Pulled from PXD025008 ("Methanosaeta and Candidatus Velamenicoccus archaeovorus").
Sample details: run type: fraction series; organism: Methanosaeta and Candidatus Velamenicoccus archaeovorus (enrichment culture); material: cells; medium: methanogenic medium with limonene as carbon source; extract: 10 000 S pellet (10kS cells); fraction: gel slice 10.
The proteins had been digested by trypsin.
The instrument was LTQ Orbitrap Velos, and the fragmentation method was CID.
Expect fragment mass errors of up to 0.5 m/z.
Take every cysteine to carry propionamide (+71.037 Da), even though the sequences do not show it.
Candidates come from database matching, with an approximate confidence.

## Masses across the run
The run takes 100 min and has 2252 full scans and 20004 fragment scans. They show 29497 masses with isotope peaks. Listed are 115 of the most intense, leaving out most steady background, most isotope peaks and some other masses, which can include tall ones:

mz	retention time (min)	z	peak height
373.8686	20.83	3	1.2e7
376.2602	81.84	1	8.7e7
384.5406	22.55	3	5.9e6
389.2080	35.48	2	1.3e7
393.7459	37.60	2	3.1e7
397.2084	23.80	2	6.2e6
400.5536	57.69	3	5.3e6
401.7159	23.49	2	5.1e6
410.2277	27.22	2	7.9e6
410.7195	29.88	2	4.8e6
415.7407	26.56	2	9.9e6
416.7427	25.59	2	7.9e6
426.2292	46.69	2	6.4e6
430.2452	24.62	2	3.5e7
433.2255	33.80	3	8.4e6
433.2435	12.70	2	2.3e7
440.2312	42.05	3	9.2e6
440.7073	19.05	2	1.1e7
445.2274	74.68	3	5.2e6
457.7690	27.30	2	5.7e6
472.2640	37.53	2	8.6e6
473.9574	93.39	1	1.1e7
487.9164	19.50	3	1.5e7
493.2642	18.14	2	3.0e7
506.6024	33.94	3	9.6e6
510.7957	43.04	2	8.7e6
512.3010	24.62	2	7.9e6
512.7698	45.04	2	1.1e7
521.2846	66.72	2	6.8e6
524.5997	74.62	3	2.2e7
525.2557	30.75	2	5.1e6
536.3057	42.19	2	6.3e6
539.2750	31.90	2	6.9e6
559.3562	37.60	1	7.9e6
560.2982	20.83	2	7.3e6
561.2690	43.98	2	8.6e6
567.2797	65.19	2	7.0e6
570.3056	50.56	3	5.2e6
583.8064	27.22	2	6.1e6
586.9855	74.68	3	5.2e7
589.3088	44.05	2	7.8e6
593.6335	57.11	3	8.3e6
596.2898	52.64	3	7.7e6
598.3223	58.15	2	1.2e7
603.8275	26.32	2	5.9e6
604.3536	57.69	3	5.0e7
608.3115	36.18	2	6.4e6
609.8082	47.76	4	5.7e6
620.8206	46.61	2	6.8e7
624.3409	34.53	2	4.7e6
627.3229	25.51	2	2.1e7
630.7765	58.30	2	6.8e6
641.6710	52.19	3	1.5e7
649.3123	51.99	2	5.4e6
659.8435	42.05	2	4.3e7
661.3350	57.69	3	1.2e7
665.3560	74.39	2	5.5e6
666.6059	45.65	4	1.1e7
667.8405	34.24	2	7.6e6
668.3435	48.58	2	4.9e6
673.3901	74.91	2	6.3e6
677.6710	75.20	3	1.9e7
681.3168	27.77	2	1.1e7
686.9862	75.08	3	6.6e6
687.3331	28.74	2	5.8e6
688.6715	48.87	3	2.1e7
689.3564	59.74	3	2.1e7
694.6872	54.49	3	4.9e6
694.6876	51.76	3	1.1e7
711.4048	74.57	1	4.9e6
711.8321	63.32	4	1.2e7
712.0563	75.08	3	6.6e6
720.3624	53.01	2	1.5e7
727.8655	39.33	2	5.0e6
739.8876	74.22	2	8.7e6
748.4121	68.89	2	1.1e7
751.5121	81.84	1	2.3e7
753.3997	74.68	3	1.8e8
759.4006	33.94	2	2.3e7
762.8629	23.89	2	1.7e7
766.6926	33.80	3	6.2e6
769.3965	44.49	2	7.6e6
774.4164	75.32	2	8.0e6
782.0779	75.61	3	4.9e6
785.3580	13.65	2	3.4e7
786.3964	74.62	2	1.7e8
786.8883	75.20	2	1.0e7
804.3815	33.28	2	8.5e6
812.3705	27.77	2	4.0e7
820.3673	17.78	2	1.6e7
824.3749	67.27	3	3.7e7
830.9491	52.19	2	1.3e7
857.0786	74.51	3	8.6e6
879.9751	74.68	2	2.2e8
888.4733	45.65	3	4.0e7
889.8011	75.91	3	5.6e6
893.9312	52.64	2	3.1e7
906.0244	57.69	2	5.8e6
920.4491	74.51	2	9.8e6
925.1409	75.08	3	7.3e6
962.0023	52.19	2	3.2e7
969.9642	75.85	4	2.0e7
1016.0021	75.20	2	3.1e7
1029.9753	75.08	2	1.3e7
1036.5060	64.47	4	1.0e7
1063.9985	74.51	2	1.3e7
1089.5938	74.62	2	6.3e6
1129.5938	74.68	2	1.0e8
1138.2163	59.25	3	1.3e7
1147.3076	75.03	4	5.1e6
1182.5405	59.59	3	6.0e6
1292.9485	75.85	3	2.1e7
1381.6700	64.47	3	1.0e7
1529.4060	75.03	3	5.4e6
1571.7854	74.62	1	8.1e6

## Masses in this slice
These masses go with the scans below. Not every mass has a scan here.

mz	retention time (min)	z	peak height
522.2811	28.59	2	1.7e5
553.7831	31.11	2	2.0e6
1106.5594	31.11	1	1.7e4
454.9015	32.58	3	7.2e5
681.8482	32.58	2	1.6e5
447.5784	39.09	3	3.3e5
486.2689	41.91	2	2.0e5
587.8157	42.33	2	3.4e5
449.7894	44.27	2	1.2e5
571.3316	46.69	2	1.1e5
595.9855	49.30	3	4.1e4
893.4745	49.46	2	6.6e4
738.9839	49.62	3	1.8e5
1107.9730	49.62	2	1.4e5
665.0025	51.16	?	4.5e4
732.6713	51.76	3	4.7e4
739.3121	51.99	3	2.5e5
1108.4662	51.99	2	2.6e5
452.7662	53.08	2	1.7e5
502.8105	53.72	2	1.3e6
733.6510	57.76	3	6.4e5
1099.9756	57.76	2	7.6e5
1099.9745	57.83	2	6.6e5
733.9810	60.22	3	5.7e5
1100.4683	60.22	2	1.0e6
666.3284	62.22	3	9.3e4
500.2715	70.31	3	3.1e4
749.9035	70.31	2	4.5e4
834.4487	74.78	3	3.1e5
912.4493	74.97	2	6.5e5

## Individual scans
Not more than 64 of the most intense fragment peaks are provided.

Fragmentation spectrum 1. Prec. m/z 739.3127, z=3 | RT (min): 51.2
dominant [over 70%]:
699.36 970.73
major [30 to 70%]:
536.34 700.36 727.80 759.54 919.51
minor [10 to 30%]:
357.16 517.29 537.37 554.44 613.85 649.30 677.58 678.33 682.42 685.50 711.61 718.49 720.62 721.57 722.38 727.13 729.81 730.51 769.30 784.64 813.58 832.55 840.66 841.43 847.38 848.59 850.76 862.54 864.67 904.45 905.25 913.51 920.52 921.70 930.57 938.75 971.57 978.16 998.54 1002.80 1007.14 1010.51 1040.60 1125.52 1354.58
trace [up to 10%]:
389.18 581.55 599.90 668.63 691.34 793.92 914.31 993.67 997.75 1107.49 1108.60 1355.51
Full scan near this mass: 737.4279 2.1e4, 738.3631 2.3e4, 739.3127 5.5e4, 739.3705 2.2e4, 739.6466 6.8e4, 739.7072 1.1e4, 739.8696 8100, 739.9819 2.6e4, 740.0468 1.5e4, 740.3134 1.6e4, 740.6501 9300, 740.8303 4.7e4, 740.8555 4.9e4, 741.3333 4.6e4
Fragment annotation:
389.18 y4
536.34 y5
699.36 y6
862.54 y7
919.51 y8
685.50 y12(2+)
930.57 y16(2+)
357.16 b4
847.38 b8
1010.51 b9
1125.52 b10
649.30 b12(2+)
1354.58 b13
759.54 b14(2+)
1007.14 b18(2+)
682.42 y6-NH3
554.44 b10-H2O(2+)
537.37 y5+i
700.36 y6+i
920.52 y8+i
1355.51 b13+i
First choice: SGVLNM[Oxidation]NDYDGN[Deamidated]GYYFNAGK
Chance of being right: 90%

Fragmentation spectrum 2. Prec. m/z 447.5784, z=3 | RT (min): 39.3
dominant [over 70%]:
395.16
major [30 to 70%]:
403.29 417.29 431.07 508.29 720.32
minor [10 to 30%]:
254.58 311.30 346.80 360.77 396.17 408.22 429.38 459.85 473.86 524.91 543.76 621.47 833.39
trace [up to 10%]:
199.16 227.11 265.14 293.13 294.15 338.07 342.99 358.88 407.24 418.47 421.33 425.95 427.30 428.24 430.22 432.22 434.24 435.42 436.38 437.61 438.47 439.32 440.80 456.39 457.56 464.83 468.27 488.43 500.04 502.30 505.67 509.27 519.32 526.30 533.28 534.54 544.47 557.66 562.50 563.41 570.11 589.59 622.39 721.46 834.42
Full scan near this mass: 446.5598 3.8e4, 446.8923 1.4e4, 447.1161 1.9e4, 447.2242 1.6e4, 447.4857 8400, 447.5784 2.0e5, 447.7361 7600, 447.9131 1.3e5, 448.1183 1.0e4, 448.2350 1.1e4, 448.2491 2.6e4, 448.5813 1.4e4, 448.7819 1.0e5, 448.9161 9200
Fragment annotation:
338.07 y2
395.16 y3
508.29 y4
254.58 y4(2+)
621.47 y5
311.30 y5(2+)
524.91 y9(2+)
293.13 b2
720.32 b6
360.77 b6(2+)
833.39 b7
417.29 b7(2+)
473.86 b8(2+)
502.30 b9(2+)
408.22 b7-H2O(2+)
265.14 a2
509.27 y4+i
622.39 y5+i
721.46 b6+i
834.42 b7+i
First choice: YEKEGILLGYR
Chance of being right: 99%

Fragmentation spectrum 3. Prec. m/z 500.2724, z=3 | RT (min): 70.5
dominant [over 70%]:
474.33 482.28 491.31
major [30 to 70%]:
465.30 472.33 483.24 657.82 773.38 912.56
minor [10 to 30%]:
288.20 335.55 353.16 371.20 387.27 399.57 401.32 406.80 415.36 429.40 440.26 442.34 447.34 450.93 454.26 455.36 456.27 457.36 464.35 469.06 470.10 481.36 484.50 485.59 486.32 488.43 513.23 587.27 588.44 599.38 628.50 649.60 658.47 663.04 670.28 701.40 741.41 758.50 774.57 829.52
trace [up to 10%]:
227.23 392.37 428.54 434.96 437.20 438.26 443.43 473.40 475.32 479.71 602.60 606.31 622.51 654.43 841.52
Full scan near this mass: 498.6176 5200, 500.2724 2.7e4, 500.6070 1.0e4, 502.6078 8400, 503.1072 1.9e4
Fragment annotation:
288.20 y2
474.33 y3
587.27 y4
701.40 y5
758.50 y6
829.52 y7
415.36 y7(2+)
450.93 y8(2+)
622.51 y11(2+)
657.82 y12(2+)
486.32 b5
599.38 b6
670.28 b7
741.41 b8
912.56 b10
513.23 b11(2+)
606.31 b12(2+)
663.04 b13(2+)
353.16 b4-H2O
371.20 b4 or b8(2+)
475.32 y3+i
First choice: ALADDIAAGNIWLR
Chance of being right: 99%

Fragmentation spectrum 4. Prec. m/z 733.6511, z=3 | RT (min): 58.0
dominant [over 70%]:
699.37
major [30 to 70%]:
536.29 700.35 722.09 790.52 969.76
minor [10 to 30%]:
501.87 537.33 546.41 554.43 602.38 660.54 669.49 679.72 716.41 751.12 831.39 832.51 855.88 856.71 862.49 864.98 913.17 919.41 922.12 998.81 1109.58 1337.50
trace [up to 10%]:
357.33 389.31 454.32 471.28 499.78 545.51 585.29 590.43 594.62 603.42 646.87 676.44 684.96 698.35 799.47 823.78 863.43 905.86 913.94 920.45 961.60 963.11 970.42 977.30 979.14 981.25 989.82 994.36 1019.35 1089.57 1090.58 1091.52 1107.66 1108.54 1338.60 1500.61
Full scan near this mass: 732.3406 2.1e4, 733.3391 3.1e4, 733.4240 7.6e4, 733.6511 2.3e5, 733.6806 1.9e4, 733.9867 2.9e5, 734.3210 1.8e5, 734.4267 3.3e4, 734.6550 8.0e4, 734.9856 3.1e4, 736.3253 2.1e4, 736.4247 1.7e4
Compared with scan 1, the neutral mass is about 16.98 Da lighter. Shared peaks include that scan's b4, y4, y5, y6, y7 and y8. Moved by the same mass, divided by the ion's charge: that scan's b13 to 1337.50, b14(2+) to 751.12, b18(2+) to 998.81, y16(2+) to 922.12.
Fragment annotation:
389.31 y4
536.29 y5
699.37 y6
862.49 y7
919.41 y8
1090.58 y10
684.96 y12(2+)
799.47 y14(2+)
864.98 y15(2+)
922.12 y16(2+)
357.33 b4
471.28 b5
602.38 b6
716.41 b7
831.39 b8
994.36 b9
1109.58 b10
1337.50 b13
669.49 b13(2+)
1500.61 b14
751.12 b14(2+)
832.51 b15(2+)
905.86 b16(2+)
963.11 b17(2+)
998.81 b18(2+)
790.52 y14-H2O(2+)
855.88 y15-H2O(2+)
454.32 b5-NH3
585.29 b6-NH3
698.35 b7-H2O
660.54 b13-H2O(2+)
537.33 y5+i
700.35 y6+i
863.43 y7+i
920.45 y8+i
1338.60 b13+i
First choice: SGVLNMNDYDGNGYYFNAGK
Chance of being right: 99%

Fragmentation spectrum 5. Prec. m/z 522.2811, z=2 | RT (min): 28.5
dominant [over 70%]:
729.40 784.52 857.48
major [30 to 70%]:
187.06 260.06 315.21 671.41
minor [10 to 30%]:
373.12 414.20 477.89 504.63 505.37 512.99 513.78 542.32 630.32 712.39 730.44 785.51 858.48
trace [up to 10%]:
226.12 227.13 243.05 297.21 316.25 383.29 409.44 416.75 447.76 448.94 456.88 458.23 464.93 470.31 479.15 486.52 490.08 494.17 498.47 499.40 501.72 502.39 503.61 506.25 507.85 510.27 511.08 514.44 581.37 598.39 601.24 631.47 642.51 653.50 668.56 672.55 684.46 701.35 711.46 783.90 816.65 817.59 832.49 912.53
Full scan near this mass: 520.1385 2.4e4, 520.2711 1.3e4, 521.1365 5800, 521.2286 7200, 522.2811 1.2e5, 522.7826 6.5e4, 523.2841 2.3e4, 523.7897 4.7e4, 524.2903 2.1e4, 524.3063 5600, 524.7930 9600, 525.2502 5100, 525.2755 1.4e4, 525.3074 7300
Fragment annotation:
187.06 y2
315.21 y3
414.20 y4
542.32 y5
671.41 y6
784.52 y7
912.53 y8
260.06 b2
373.12 b3
502.39 b4
630.32 b5
729.40 b6
857.48 b7
477.89 b8(2+)
297.21 y3-H2O
243.05 b2-NH3
711.46 b6-H2O
712.39 b6-NH3
701.35 a6
631.47 b5+i
672.55 y6+i
730.44 b6+i
785.51 y7+i
858.48 b7+i
First choice: MQLEQVKPA
Chance of being right: 99%

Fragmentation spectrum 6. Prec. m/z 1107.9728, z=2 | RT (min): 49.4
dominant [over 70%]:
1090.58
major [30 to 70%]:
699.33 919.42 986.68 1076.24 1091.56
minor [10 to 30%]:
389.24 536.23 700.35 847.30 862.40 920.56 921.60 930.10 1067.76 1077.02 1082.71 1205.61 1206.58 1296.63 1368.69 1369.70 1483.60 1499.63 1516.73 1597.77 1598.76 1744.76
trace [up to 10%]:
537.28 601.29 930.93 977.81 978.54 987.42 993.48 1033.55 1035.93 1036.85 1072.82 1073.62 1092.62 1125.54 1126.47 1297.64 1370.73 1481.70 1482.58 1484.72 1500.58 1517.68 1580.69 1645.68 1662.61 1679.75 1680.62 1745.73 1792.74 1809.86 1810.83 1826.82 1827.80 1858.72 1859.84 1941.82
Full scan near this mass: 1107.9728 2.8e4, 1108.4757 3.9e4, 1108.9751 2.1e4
Compared with scan 1, this peptide measures about 0.99 Da lighter. Shared peaks include that scan's b8, b10, y4, y5, y6, y7, y8 and y16(2+).
Fragment annotation:
389.24 y4
536.23 y5
699.33 y6
862.40 y7
919.42 y8
1033.55 y9
1090.58 y10
1205.61 y11
1368.69 y12
1483.60 y13
1597.77 y14
1744.76 y15
1858.72 y16
930.10 y16(2+)
986.68 y17(2+)
1035.93 y18(2+)
847.30 b8
1125.54 b10
1296.63 b12
1516.73 b14
1679.75 b15
1826.82 b16
1580.69 y14-NH3
601.29 b6-NH3
993.48 b9-NH3
1499.63 b14-NH3
1662.61 b15-NH3
1809.86 b16-NH3
537.28 y5+i
700.35 y6+i
920.56 y8+i
1091.56 y10+i
1126.47 b10+i
1206.58 y11+i
1297.64 b12+i
1369.70 y12+i
1484.72 y13+i
1500.58 b14-NH3+i
1517.68 b14+i
1598.76 y14+i
1680.62 b15+i
1745.73 y15+i
1810.83 b16-NH3+i
1827.80 b16+i
1859.84 y16+i
First choice: SGVLNM[Oxidation]NDYDGNGYYFNAGK
Chance of being right: 99%

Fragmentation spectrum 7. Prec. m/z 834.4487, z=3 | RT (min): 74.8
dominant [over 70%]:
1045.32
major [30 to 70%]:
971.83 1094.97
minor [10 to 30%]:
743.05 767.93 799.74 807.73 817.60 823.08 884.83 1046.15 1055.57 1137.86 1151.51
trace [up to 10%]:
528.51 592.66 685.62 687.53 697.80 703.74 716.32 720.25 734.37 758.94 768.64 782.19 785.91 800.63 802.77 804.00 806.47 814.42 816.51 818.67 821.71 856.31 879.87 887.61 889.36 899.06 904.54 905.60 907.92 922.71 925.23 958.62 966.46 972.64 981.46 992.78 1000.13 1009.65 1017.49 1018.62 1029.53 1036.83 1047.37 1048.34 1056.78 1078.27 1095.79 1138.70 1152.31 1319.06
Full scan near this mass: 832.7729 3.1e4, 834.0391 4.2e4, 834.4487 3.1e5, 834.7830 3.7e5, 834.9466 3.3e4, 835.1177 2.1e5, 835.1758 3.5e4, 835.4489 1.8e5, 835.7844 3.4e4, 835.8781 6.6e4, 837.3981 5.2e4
Fragment annotation:
687.53 y6
887.61 y8
958.62 y9
1055.57 y10
528.51 y10(2+)
685.62 y13(2+)
743.05 y14(2+)
799.74 y15(2+)
884.83 y17(2+)
971.83 y18(2+)
1045.32 y19(2+)
1094.97 y20(2+)
1151.51 y21(2+)
767.93 y21(3+)
734.37 b6
904.54 b8
1017.49 b9
807.73 b15(2+)
First choice: AEIVFCGLLDADKPASIIQDALK
Chance of being right: 99%

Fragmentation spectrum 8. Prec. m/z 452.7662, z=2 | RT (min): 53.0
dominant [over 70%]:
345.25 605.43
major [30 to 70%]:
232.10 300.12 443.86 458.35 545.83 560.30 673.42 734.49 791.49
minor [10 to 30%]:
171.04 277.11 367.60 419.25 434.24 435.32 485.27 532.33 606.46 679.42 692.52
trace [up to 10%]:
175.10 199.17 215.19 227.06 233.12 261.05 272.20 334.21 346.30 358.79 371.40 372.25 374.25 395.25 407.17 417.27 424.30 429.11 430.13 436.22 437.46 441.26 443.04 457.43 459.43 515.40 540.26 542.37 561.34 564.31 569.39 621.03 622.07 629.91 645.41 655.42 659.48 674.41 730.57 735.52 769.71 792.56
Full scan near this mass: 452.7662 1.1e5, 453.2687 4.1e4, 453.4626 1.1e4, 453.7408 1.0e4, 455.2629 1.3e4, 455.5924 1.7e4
Fragment annotation:
175.10 y1
232.10 y2
345.25 y3
458.35 y4
605.43 y5
734.49 y6
367.60 y6(2+)
791.49 y7
171.04 b2
300.12 b3
560.30 b5
673.42 b6
730.57 b7
215.19 y2-NH3
441.26 y4-NH3
542.37 b5-H2O
655.42 b6-H2O
272.20 a3
419.25 a4
532.33 a5
645.41 a6
443.86 precursor-H2O(2+)
459.43 y4+i
561.34 b5+i
606.46 y5+i
674.41 b6+i
735.52 y6+i
792.56 y7+i
First choice: LGEFLIGR
Chance of being right: 99%

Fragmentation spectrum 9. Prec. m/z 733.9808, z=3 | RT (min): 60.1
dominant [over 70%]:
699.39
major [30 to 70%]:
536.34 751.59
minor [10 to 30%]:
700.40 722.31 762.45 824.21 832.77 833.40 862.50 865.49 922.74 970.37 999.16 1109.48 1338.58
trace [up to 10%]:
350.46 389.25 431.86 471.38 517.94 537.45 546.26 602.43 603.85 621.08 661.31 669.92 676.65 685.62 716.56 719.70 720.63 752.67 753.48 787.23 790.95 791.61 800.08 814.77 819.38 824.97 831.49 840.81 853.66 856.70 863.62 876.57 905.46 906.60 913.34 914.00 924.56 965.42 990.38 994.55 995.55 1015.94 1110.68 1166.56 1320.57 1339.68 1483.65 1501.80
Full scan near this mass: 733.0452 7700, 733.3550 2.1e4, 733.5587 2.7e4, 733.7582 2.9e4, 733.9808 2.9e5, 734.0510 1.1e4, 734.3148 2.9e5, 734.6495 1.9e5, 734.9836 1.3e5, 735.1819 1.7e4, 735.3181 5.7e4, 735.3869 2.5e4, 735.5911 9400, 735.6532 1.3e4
Relative to scan 4, this peptide measures about 0.99 Da heavier. The peaks in common include that scan's b13(2+), b14(2+), b15(2+), b18(2+), y4, y5, y6 and y7.
Fragment annotation:
389.25 y4
536.34 y5
699.39 y6
862.50 y7
431.86 y7(2+)
517.94 y9(2+)
603.85 y11(2+)
800.08 y14(2+)
865.49 y15(2+)
922.74 y16(2+)
471.38 b5
602.43 b6
831.49 b8
994.55 b9
1109.48 b10
1166.56 b11
1338.58 b13
669.92 b13(2+)
751.59 b14(2+)
832.77 b15(2+)
906.60 b16(2+)
999.16 b18(2+)
1320.57 b13-H2O
1483.65 b14-H2O
546.26 y10(2+) or b10-H2O(2+)
970.37 y17-NH3(2+) or y17-H2O(2+)
537.45 y5+i
700.40 y6+i
863.62 y7+i
1339.68 b13+i
First choice: SGVLNMNDYDGN[Deamidated]GYYFNAGK
Chance of being right: 95%

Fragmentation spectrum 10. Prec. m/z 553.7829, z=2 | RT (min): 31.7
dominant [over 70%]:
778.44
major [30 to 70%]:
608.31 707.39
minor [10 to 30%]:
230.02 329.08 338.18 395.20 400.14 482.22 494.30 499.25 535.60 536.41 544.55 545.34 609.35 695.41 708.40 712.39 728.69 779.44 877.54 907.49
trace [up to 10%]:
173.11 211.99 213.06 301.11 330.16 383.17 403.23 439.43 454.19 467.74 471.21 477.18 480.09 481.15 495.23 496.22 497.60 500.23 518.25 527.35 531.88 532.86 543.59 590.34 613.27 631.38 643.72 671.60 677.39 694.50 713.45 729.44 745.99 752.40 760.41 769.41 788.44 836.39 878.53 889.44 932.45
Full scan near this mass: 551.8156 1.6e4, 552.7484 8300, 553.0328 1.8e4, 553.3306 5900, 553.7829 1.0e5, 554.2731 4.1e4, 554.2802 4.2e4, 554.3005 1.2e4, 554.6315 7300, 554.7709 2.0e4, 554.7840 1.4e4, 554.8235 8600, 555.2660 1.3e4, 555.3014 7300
Fragment annotation:
338.18 y2
395.20 y3
494.30 y4
608.31 y5
707.39 y6
778.44 y7
877.54 y8
230.02 b2
329.08 b3
400.14 b4
499.25 b5
613.27 b6
712.39 b7
769.41 b8
932.45 b9
477.18 y4-NH3
590.34 y5-H2O
760.41 y7-H2O
211.99 b2-H2O
383.17 b4-NH3
481.15 b5-H2O
482.22 b5-NH3
695.41 b7-NH3
752.40 b8-NH3
301.11 a3
471.21 a5
500.23 b5+i
609.35 y5+i
708.40 y6+i
713.45 b7+i
779.44 y7+i
878.53 y8+i
First choice: DNVAVNVGYR
Chance of being right: 99%

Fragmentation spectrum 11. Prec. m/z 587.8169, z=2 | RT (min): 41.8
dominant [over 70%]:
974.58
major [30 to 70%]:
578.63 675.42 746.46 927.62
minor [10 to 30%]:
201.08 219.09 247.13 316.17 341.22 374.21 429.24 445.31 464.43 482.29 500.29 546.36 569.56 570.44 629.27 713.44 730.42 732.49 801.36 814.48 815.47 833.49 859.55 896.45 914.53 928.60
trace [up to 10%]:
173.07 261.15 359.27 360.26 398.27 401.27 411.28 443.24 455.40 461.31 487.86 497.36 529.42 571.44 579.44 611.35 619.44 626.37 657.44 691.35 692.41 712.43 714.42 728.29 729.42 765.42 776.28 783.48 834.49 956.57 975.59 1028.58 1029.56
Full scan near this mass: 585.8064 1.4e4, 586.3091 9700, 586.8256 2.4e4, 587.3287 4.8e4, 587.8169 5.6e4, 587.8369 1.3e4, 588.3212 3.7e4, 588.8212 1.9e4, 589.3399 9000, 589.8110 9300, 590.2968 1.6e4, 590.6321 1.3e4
Fragment annotation:
261.15 y2
374.21 y3
445.31 y4
546.36 y5
675.42 y6
746.46 y7
859.55 y8
974.58 y9
487.86 y9(2+)
201.08 b2
316.17 b3
429.24 b4
500.29 b5
629.27 b6
730.42 b7
801.36 b8
914.53 b9
1028.58 b10
529.42 y5-NH3
657.44 y6-H2O
956.57 y9-H2O
411.28 b4-H2O
482.29 b5-H2O
611.35 b6-H2O
712.43 b7-H2O
783.48 b8-H2O
896.45 b9-H2O
173.07 a2
401.27 a4
578.63 precursor-H2O(2+)
975.59 y9+i
1029.56 b10+i
First choice: SIDLAETALNK
Chance of being right: 99%

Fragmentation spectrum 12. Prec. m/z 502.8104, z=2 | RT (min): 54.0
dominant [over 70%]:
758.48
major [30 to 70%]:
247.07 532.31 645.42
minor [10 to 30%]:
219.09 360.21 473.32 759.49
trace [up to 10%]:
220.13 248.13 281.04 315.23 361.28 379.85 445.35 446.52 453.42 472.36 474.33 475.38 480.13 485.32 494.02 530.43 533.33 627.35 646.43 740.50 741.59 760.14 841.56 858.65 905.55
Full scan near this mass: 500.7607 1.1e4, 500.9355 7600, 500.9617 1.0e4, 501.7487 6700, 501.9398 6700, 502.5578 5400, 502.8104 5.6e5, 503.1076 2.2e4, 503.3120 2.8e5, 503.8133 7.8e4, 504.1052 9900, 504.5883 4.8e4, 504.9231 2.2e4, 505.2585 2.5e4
Fragment annotation:
248.13 y2
361.28 y3
475.38 y4
532.31 y5
645.42 y6
758.48 y7
379.85 y7(2+)
905.55 y8
453.42 y8(2+)
247.07 b2
360.21 b3
473.32 b4
530.43 b5
841.56 b8-NH3
219.09 a2
445.35 a4
494.02 precursor-H2O(2+)
474.33 b4+i
533.33 y5+i
646.43 y6+i
759.49 y7+i
First choice: VFLIGNLTK
Chance of being right: 99%

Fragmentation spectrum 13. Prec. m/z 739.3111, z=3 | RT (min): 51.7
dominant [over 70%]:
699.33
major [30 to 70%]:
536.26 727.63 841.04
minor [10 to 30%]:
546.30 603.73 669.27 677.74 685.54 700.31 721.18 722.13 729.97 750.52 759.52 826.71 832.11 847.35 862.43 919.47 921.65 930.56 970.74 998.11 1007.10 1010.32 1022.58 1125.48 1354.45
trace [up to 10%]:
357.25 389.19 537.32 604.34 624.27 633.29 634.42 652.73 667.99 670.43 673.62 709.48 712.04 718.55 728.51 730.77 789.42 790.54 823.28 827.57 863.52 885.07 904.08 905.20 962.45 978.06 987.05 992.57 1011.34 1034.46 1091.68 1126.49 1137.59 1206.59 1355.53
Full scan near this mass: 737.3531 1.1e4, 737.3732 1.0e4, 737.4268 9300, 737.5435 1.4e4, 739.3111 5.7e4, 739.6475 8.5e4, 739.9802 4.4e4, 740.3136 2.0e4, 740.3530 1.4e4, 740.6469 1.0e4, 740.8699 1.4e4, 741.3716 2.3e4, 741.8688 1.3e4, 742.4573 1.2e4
Same precursor as scan 1 and at about the same time. The peaks in common include scan 1's b18(2+), y4, y5, y6, y7, y8, y12(2+) and y16(2+).
Fragment annotation:
389.19 y4
536.26 y5
699.33 y6
862.43 y7
919.47 y8
1034.46 y9
546.30 y10(2+)
1206.59 y11
603.73 y11(2+)
685.54 y12(2+)
930.56 y16(2+)
987.05 y17(2+)
357.25 b4
847.35 b8
1010.32 b9
1125.48 b10
1354.45 b13
677.74 b13(2+)
759.52 b14(2+)
841.04 b15(2+)
1007.10 b18(2+)
978.06 y17-H2O(2+)
750.52 b14-H2O(2+)
962.45 b17-H2O(2+)
998.11 b18-H2O(2+)
537.32 y5+i
700.31 y6+i
863.52 y7+i
1011.34 b9+i
1126.49 b10+i
1355.53 b13+i
First choice: SGVLNM[Oxidation]NDYDGN[Deamidated]GYYFNAGK
Chance of being right: 98%

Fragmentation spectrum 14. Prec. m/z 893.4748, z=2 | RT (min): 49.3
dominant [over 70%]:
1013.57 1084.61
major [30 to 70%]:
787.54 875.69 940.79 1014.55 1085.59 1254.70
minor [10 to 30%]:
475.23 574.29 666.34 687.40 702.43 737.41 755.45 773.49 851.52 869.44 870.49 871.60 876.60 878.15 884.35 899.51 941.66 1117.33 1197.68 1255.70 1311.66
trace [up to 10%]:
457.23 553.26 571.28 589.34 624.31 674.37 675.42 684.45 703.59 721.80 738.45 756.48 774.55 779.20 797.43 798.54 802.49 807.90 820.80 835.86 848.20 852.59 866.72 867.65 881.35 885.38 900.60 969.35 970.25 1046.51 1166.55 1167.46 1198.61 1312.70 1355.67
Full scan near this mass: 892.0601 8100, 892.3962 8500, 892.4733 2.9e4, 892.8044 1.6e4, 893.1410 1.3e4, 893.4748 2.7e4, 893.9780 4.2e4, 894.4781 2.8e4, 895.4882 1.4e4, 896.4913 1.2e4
Fragment annotation:
475.23 y4
574.29 y5
687.40 y6
802.49 y7
899.51 y8
1013.57 y9
1084.61 y10
1197.68 y11
1254.70 y12
1355.67 y13
787.54 y15(2+)
589.34 b6
702.43 b7
773.49 b8
1311.66 b13
457.23 y4-H2O
571.28 b6-H2O
684.45 b7-H2O
755.45 b8-H2O
869.44 b9-H2O
870.49 b9-NH3
674.37 a7
884.35 precursor-H2O(2+)
703.59 b7+i
756.48 b8-H2O+i
774.55 b8+i
871.60 b9-NH3+i
900.60 y8+i
1014.55 y9+i
1085.59 y10+i
1198.61 y11+i
1255.70 y12+i
1312.70 b13+i
First choice: VIMSTGLANPDLVEQAK
Chance of being right: 99%

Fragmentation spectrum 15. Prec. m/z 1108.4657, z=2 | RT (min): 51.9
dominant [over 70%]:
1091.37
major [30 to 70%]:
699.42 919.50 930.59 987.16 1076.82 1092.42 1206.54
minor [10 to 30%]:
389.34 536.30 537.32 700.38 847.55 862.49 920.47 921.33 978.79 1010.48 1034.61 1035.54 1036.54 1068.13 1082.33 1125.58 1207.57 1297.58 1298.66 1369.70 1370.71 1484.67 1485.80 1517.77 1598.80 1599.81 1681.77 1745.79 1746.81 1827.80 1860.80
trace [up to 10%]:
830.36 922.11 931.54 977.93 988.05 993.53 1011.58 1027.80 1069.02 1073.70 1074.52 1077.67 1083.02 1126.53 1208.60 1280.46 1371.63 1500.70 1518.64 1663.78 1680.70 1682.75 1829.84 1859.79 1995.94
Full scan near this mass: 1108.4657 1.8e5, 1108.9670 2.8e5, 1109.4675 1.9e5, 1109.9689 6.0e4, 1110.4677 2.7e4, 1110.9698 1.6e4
The same neutral mass as scan 1, in a different charge state. Shared peaks include that scan's b9, b10, y4, y5, y6, y7, y8 and y16(2+).
Fragment annotation:
389.34 y4
536.30 y5
699.42 y6
862.49 y7
919.50 y8
1034.61 y9
1091.37 y10
1206.54 y11
1369.70 y12
1484.67 y13
1598.80 y14
1745.79 y15
1859.79 y16
930.59 y16(2+)
987.16 y17(2+)
847.55 b8
1010.48 b9
1125.58 b10
1297.58 b12
1517.77 b14
1680.70 b15
1827.80 b16
977.93 y17-H2O(2+)
830.36 b8-NH3
993.53 b9-NH3
1280.46 b12-NH3
1500.70 b14-NH3
1663.78 b15-NH3
1995.94 b18-NH3
537.32 y5+i
700.38 y6+i
920.47 y8+i
1011.58 b9+i
1035.54 y9+i
1092.42 y10+i
1126.53 b10+i
1207.57 y11+i
1298.66 b12+i
1370.71 y12+i
1485.80 y13+i
1518.64 b14+i
1599.81 y14+i
1681.77 b15+i
1746.81 y15+i
1860.80 y16+i
First choice: SGVLNM[Oxidation]NDYDGN[Deamidated]GYYFNAGK
Chance of being right: 99%

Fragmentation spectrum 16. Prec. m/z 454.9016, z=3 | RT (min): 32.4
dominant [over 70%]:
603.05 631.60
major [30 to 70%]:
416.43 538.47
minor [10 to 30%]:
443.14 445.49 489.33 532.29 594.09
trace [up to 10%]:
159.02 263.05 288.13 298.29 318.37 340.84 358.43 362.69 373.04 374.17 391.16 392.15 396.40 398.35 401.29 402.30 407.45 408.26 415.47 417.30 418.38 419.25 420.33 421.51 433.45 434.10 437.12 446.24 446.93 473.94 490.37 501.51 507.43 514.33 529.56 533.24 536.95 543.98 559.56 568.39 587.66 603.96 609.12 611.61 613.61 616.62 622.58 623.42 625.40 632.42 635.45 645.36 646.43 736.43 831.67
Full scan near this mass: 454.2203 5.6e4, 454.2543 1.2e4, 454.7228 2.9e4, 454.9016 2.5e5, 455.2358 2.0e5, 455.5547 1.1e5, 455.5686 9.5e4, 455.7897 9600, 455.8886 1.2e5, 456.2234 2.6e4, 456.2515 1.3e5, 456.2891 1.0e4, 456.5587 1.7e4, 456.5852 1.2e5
Fragment annotation:
635.45 y5
416.43 y7(2+)
473.94 y8(2+)
538.47 y9(2+)
603.05 y10(2+)
631.60 y11(2+)
159.02 b2
288.13 b3
532.29 b5
391.16 y3-NH3
489.33 y4-H2O
594.09 y10-H2O(2+)
490.37 y4-H2O+i
533.24 b5+i
First choice: TGEEDPVKVFNK
Chance of being right: 99%

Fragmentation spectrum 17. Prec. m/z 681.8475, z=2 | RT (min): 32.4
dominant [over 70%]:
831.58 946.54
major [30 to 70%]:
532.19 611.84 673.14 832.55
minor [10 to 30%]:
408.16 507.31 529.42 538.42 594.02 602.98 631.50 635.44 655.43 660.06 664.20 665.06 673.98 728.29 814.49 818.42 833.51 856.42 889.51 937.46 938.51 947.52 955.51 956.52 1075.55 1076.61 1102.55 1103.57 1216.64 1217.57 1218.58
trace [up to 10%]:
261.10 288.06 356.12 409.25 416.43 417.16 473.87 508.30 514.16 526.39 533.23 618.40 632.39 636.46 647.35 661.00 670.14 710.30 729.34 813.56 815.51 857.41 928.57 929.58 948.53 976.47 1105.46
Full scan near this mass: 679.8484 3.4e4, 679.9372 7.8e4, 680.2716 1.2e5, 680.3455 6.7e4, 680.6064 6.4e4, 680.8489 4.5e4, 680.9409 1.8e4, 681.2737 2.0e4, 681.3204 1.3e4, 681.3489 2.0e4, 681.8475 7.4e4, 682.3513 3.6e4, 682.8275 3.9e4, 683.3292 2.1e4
Same neutral mass as scan 16, at another charge and at about the same time. Recurring here: scan 16's b3, b5, y5, y7(2+), y8(2+), y9(2+), y10(2+) and y11(2+).
Fragment annotation:
261.10 y2
408.16 y3
507.31 y4
635.44 y5
831.58 y7
416.43 y7(2+)
946.54 y8
473.87 y8(2+)
1075.55 y9
538.42 y9(2+)
602.98 y10(2+)
631.50 y11(2+)
288.06 b3
417.16 b4
532.19 b5
728.29 b7
856.42 b8
955.51 b9
1102.55 b10
1216.64 b11
618.40 y5-NH3
813.56 y7-H2O
814.49 y7-NH3
928.57 y8-H2O
929.58 y8-NH3
529.42 y9-H2O(2+)
514.16 b5-H2O
710.30 b7-H2O
937.46 b9-H2O
673.14 precursor-H2O(2+)
409.25 y3+i
508.30 y4+i
533.23 b5+i
636.46 y5+i
729.34 b7+i
815.51 y7-NH3+i
832.55 y7+i
857.41 b8+i
938.51 b9-H2O+i
947.52 y8+i
956.52 b9+i
1076.61 y9+i
1103.57 b10+i
First choice: TGEEDPVKVFNK
Chance of being right: 99%

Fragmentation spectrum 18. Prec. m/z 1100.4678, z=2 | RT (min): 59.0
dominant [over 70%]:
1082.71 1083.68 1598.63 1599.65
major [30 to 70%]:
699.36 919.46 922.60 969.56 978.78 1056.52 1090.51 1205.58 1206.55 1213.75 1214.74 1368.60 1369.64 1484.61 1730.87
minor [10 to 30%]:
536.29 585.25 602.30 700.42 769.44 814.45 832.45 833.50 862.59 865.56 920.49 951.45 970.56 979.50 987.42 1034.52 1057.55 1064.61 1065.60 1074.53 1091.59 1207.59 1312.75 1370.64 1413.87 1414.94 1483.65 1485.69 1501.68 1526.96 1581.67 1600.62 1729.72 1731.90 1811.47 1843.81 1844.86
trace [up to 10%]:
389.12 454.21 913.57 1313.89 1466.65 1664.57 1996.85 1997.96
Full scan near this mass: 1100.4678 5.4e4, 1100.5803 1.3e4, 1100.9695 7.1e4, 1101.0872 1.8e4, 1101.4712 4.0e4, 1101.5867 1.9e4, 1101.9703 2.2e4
The same neutral mass as scan 9, in a different charge state. Recurring here: that scan's b6, y4, y5, y6, y7, y15(2+) and y16(2+).
Fragment annotation:
389.12 y4
536.29 y5
699.36 y6
862.59 y7
919.46 y8
1034.52 y9
1206.55 y11
1369.64 y12
1484.61 y13
1598.63 y14
1729.72 y15
865.56 y15(2+)
1843.81 y16
922.60 y16(2+)
978.78 y17(2+)
602.30 b6
1501.68 b14
1664.57 b15
1996.85 b18
1074.53 y10-NH3
1466.65 y13-H2O
1581.67 y14-NH3
913.57 y16-H2O(2+)
454.21 b5-NH3
585.25 b6-NH3
814.45 b8-NH3
1483.65 b14-H2O
700.42 y6+i
920.49 y8+i
1207.59 y11+i
1370.64 y12+i
1485.69 y13+i
1599.65 y14+i
1730.87 y15+i
1844.86 y16+i
1997.96 b18+i
First choice: SGVLNMNDYDGN[Deamidated]GYYFNAGK
Chance of being right: 80%
Runners-up: SGVLNMN[Deamidated]DYDGNGYYFNAGK (15%)

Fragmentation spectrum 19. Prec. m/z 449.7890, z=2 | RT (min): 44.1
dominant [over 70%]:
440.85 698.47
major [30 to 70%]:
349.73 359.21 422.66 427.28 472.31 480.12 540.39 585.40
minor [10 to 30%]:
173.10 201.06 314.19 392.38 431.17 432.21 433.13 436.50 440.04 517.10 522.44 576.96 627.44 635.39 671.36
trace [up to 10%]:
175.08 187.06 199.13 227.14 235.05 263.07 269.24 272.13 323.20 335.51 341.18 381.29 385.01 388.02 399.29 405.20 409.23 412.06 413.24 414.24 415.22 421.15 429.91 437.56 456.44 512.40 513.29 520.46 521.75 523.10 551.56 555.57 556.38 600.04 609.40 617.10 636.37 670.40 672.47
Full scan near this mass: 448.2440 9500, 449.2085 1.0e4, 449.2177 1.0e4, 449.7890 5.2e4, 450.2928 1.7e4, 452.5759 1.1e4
Fragment annotation:
175.08 y1
272.13 y2
359.21 y3
472.31 y4
585.40 y5
698.47 y6
349.73 y6(2+)
201.06 b2
314.19 b3
427.28 b4
540.39 b5
627.44 b6
341.18 y3-H2O
409.23 b4-H2O
522.44 b5-H2O
609.40 b6-H2O
173.10 a2
399.29 a4
512.40 a5
440.85 precursor-H2O(2+)
First choice: SIILLSPR
Chance of being right: 99%

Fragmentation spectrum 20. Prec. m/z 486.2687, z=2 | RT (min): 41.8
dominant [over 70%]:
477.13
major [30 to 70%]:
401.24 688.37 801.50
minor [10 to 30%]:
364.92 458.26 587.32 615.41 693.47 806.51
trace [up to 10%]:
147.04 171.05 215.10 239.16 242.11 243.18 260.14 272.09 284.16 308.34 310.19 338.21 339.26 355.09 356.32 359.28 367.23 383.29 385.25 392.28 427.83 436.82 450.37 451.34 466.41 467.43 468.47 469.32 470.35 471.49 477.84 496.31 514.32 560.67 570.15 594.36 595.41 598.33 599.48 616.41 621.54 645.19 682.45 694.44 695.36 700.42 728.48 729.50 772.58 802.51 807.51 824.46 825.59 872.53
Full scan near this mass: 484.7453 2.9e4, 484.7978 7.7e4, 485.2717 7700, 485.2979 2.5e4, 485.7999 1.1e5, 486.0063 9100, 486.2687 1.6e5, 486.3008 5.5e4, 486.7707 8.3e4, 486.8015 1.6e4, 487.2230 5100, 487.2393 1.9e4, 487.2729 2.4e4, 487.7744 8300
Fragment annotation:
272.09 y2
458.26 y3
587.32 y4
688.37 y5
801.50 y6
401.24 y6(2+)
872.53 y7
436.82 y7(2+)
171.05 b2
284.16 b3
385.25 b4
514.32 b5
700.42 b6
367.23 b4-H2O
496.31 b5-H2O
682.45 b6-H2O
477.13 precursor-H2O(2+)
802.51 y6+i
First choice: VALTEWPR
Chance of being right: 99%

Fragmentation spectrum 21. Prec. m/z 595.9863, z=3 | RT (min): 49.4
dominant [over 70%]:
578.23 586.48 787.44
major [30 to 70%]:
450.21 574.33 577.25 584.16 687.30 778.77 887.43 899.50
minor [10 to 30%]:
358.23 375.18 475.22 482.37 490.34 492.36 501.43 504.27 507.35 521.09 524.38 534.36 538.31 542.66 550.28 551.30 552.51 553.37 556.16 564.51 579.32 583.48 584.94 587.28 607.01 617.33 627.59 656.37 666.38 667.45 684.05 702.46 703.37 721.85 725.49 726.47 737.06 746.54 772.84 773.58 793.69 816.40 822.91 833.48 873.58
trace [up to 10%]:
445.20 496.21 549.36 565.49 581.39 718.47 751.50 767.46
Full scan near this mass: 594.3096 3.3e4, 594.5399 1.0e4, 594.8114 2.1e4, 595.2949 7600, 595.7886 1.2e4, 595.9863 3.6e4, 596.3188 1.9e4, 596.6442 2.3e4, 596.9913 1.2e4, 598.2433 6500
The same neutral mass as scan 14, at another charge and at about the same time. Shared peaks include that scan's b7, y4, y5, y6, y8 and y15(2+).
Fragment annotation:
475.22 y4
574.33 y5
687.30 y6
899.50 y8
450.21 y8(2+)
507.35 y9(2+)
721.85 y14(2+)
787.44 y15(2+)
702.46 b7
887.43 b9
550.28 b11(2+)
607.01 b12(2+)
656.37 b13(2+)
First choice: VIMSTGLANPDLVEQAK
Chance of being right: 99%

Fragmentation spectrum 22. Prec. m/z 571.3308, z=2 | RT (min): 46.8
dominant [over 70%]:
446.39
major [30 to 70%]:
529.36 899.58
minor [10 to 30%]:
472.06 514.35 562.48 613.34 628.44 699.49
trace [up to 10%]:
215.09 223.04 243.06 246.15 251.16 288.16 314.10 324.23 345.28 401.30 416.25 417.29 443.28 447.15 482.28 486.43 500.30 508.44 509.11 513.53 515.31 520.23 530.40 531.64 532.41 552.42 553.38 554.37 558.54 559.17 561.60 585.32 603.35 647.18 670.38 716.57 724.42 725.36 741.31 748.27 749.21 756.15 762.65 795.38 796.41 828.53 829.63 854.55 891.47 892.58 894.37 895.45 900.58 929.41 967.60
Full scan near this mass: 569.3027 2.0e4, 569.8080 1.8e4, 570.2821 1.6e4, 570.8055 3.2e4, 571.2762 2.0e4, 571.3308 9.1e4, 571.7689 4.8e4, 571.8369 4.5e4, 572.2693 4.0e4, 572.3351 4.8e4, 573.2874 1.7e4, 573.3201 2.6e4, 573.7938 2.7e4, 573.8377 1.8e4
Fragment annotation:
288.16 y2
401.30 y3
529.36 y5
628.44 y6
699.49 y7
828.53 y8
899.58 y9
243.06 b2
314.10 b3
443.28 b4
514.35 b5
613.34 b6
670.38 b7
741.31 b8
854.55 b9
967.60 b10
215.09 a2
585.32 a6
562.48 precursor-H2O(2+)
515.31 b5+i
530.40 y5+i
829.63 y8+i
900.58 y9+i
First choice: IEAEAVGALIR
Chance of being right: 99%

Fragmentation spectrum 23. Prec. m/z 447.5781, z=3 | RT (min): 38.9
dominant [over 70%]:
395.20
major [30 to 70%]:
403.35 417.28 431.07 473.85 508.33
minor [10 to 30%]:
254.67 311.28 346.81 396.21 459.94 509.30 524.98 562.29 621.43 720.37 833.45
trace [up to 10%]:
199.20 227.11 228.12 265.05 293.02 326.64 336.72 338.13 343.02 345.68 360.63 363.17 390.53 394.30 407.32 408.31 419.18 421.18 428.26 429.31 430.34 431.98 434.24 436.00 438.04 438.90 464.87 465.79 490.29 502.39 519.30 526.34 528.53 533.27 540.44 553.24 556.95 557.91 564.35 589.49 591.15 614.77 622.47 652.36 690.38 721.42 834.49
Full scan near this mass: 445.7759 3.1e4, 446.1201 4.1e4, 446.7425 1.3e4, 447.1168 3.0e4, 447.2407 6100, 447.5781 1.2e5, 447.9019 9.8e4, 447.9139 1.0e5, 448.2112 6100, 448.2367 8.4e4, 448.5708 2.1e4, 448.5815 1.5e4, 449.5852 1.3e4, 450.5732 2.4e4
The same precursor as scan 2 and at about the same time. Recurring here: that scan's b9(2+), y2, y3, y4, y4(2+), y5, y5(2+) and y9(2+).
Fragment annotation:
338.13 y2
395.20 y3
508.33 y4
254.67 y4(2+)
621.43 y5
311.28 y5(2+)
524.98 y9(2+)
589.49 y10(2+)
421.18 b3
720.37 b6
360.63 b6(2+)
833.45 b7
417.28 b7(2+)
473.85 b8(2+)
502.39 b9(2+)
490.29 y4-H2O
533.27 b4-NH3
509.30 y4+i
622.47 y5+i
721.42 b6+i
834.49 b7+i
First choice: YEKEGILLGYR
Chance of being right: 99%

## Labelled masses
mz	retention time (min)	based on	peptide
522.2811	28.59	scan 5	MQLEQVKPA
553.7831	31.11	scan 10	DNVAVNVGYR
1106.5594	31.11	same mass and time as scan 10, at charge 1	DNVAVNVGYR
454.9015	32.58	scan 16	TGEEDPVKVFNK
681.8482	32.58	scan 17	TGEEDPVKVFNK
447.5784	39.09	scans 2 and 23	YEKEGILLGYR
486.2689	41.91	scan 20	VALTEWPR
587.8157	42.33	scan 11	SIDLAETALNK
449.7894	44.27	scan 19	SIILLSPR
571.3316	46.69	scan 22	IEAEAVGALIR
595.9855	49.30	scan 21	VIMSTGLANPDLVEQAK
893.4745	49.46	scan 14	VIMSTGLANPDLVEQAK
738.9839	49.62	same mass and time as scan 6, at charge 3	SGVLNM[Oxidation]NDYDGNGYYFNAGK
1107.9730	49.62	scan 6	SGVLNM[Oxidation]NDYDGNGYYFNAGK
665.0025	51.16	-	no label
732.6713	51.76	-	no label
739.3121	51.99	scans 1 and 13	SGVLNM[Oxidation]NDYDGN[Deamidated]GYYFNAGK
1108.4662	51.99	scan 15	SGVLNM[Oxidation]NDYDGN[Deamidated]GYYFNAGK
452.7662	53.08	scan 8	LGEFLIGR
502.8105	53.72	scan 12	VFLIGNLTK
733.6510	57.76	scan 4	SGVLNMNDYDGNGYYFNAGK
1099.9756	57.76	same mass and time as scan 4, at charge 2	SGVLNMNDYDGNGYYFNAGK
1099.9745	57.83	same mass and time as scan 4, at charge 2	SGVLNMNDYDGNGYYFNAGK
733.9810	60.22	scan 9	SGVLNMNDYDGN[Deamidated]GYYFNAGK
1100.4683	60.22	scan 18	SGVLNMNDYDGN[Deamidated]GYYFNAGK (site uncertain)
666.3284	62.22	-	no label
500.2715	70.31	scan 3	ALADDIAAGNIWLR
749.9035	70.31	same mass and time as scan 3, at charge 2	ALADDIAAGNIWLR
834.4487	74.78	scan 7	AEIVFCGLLDADKPASIIQDALK
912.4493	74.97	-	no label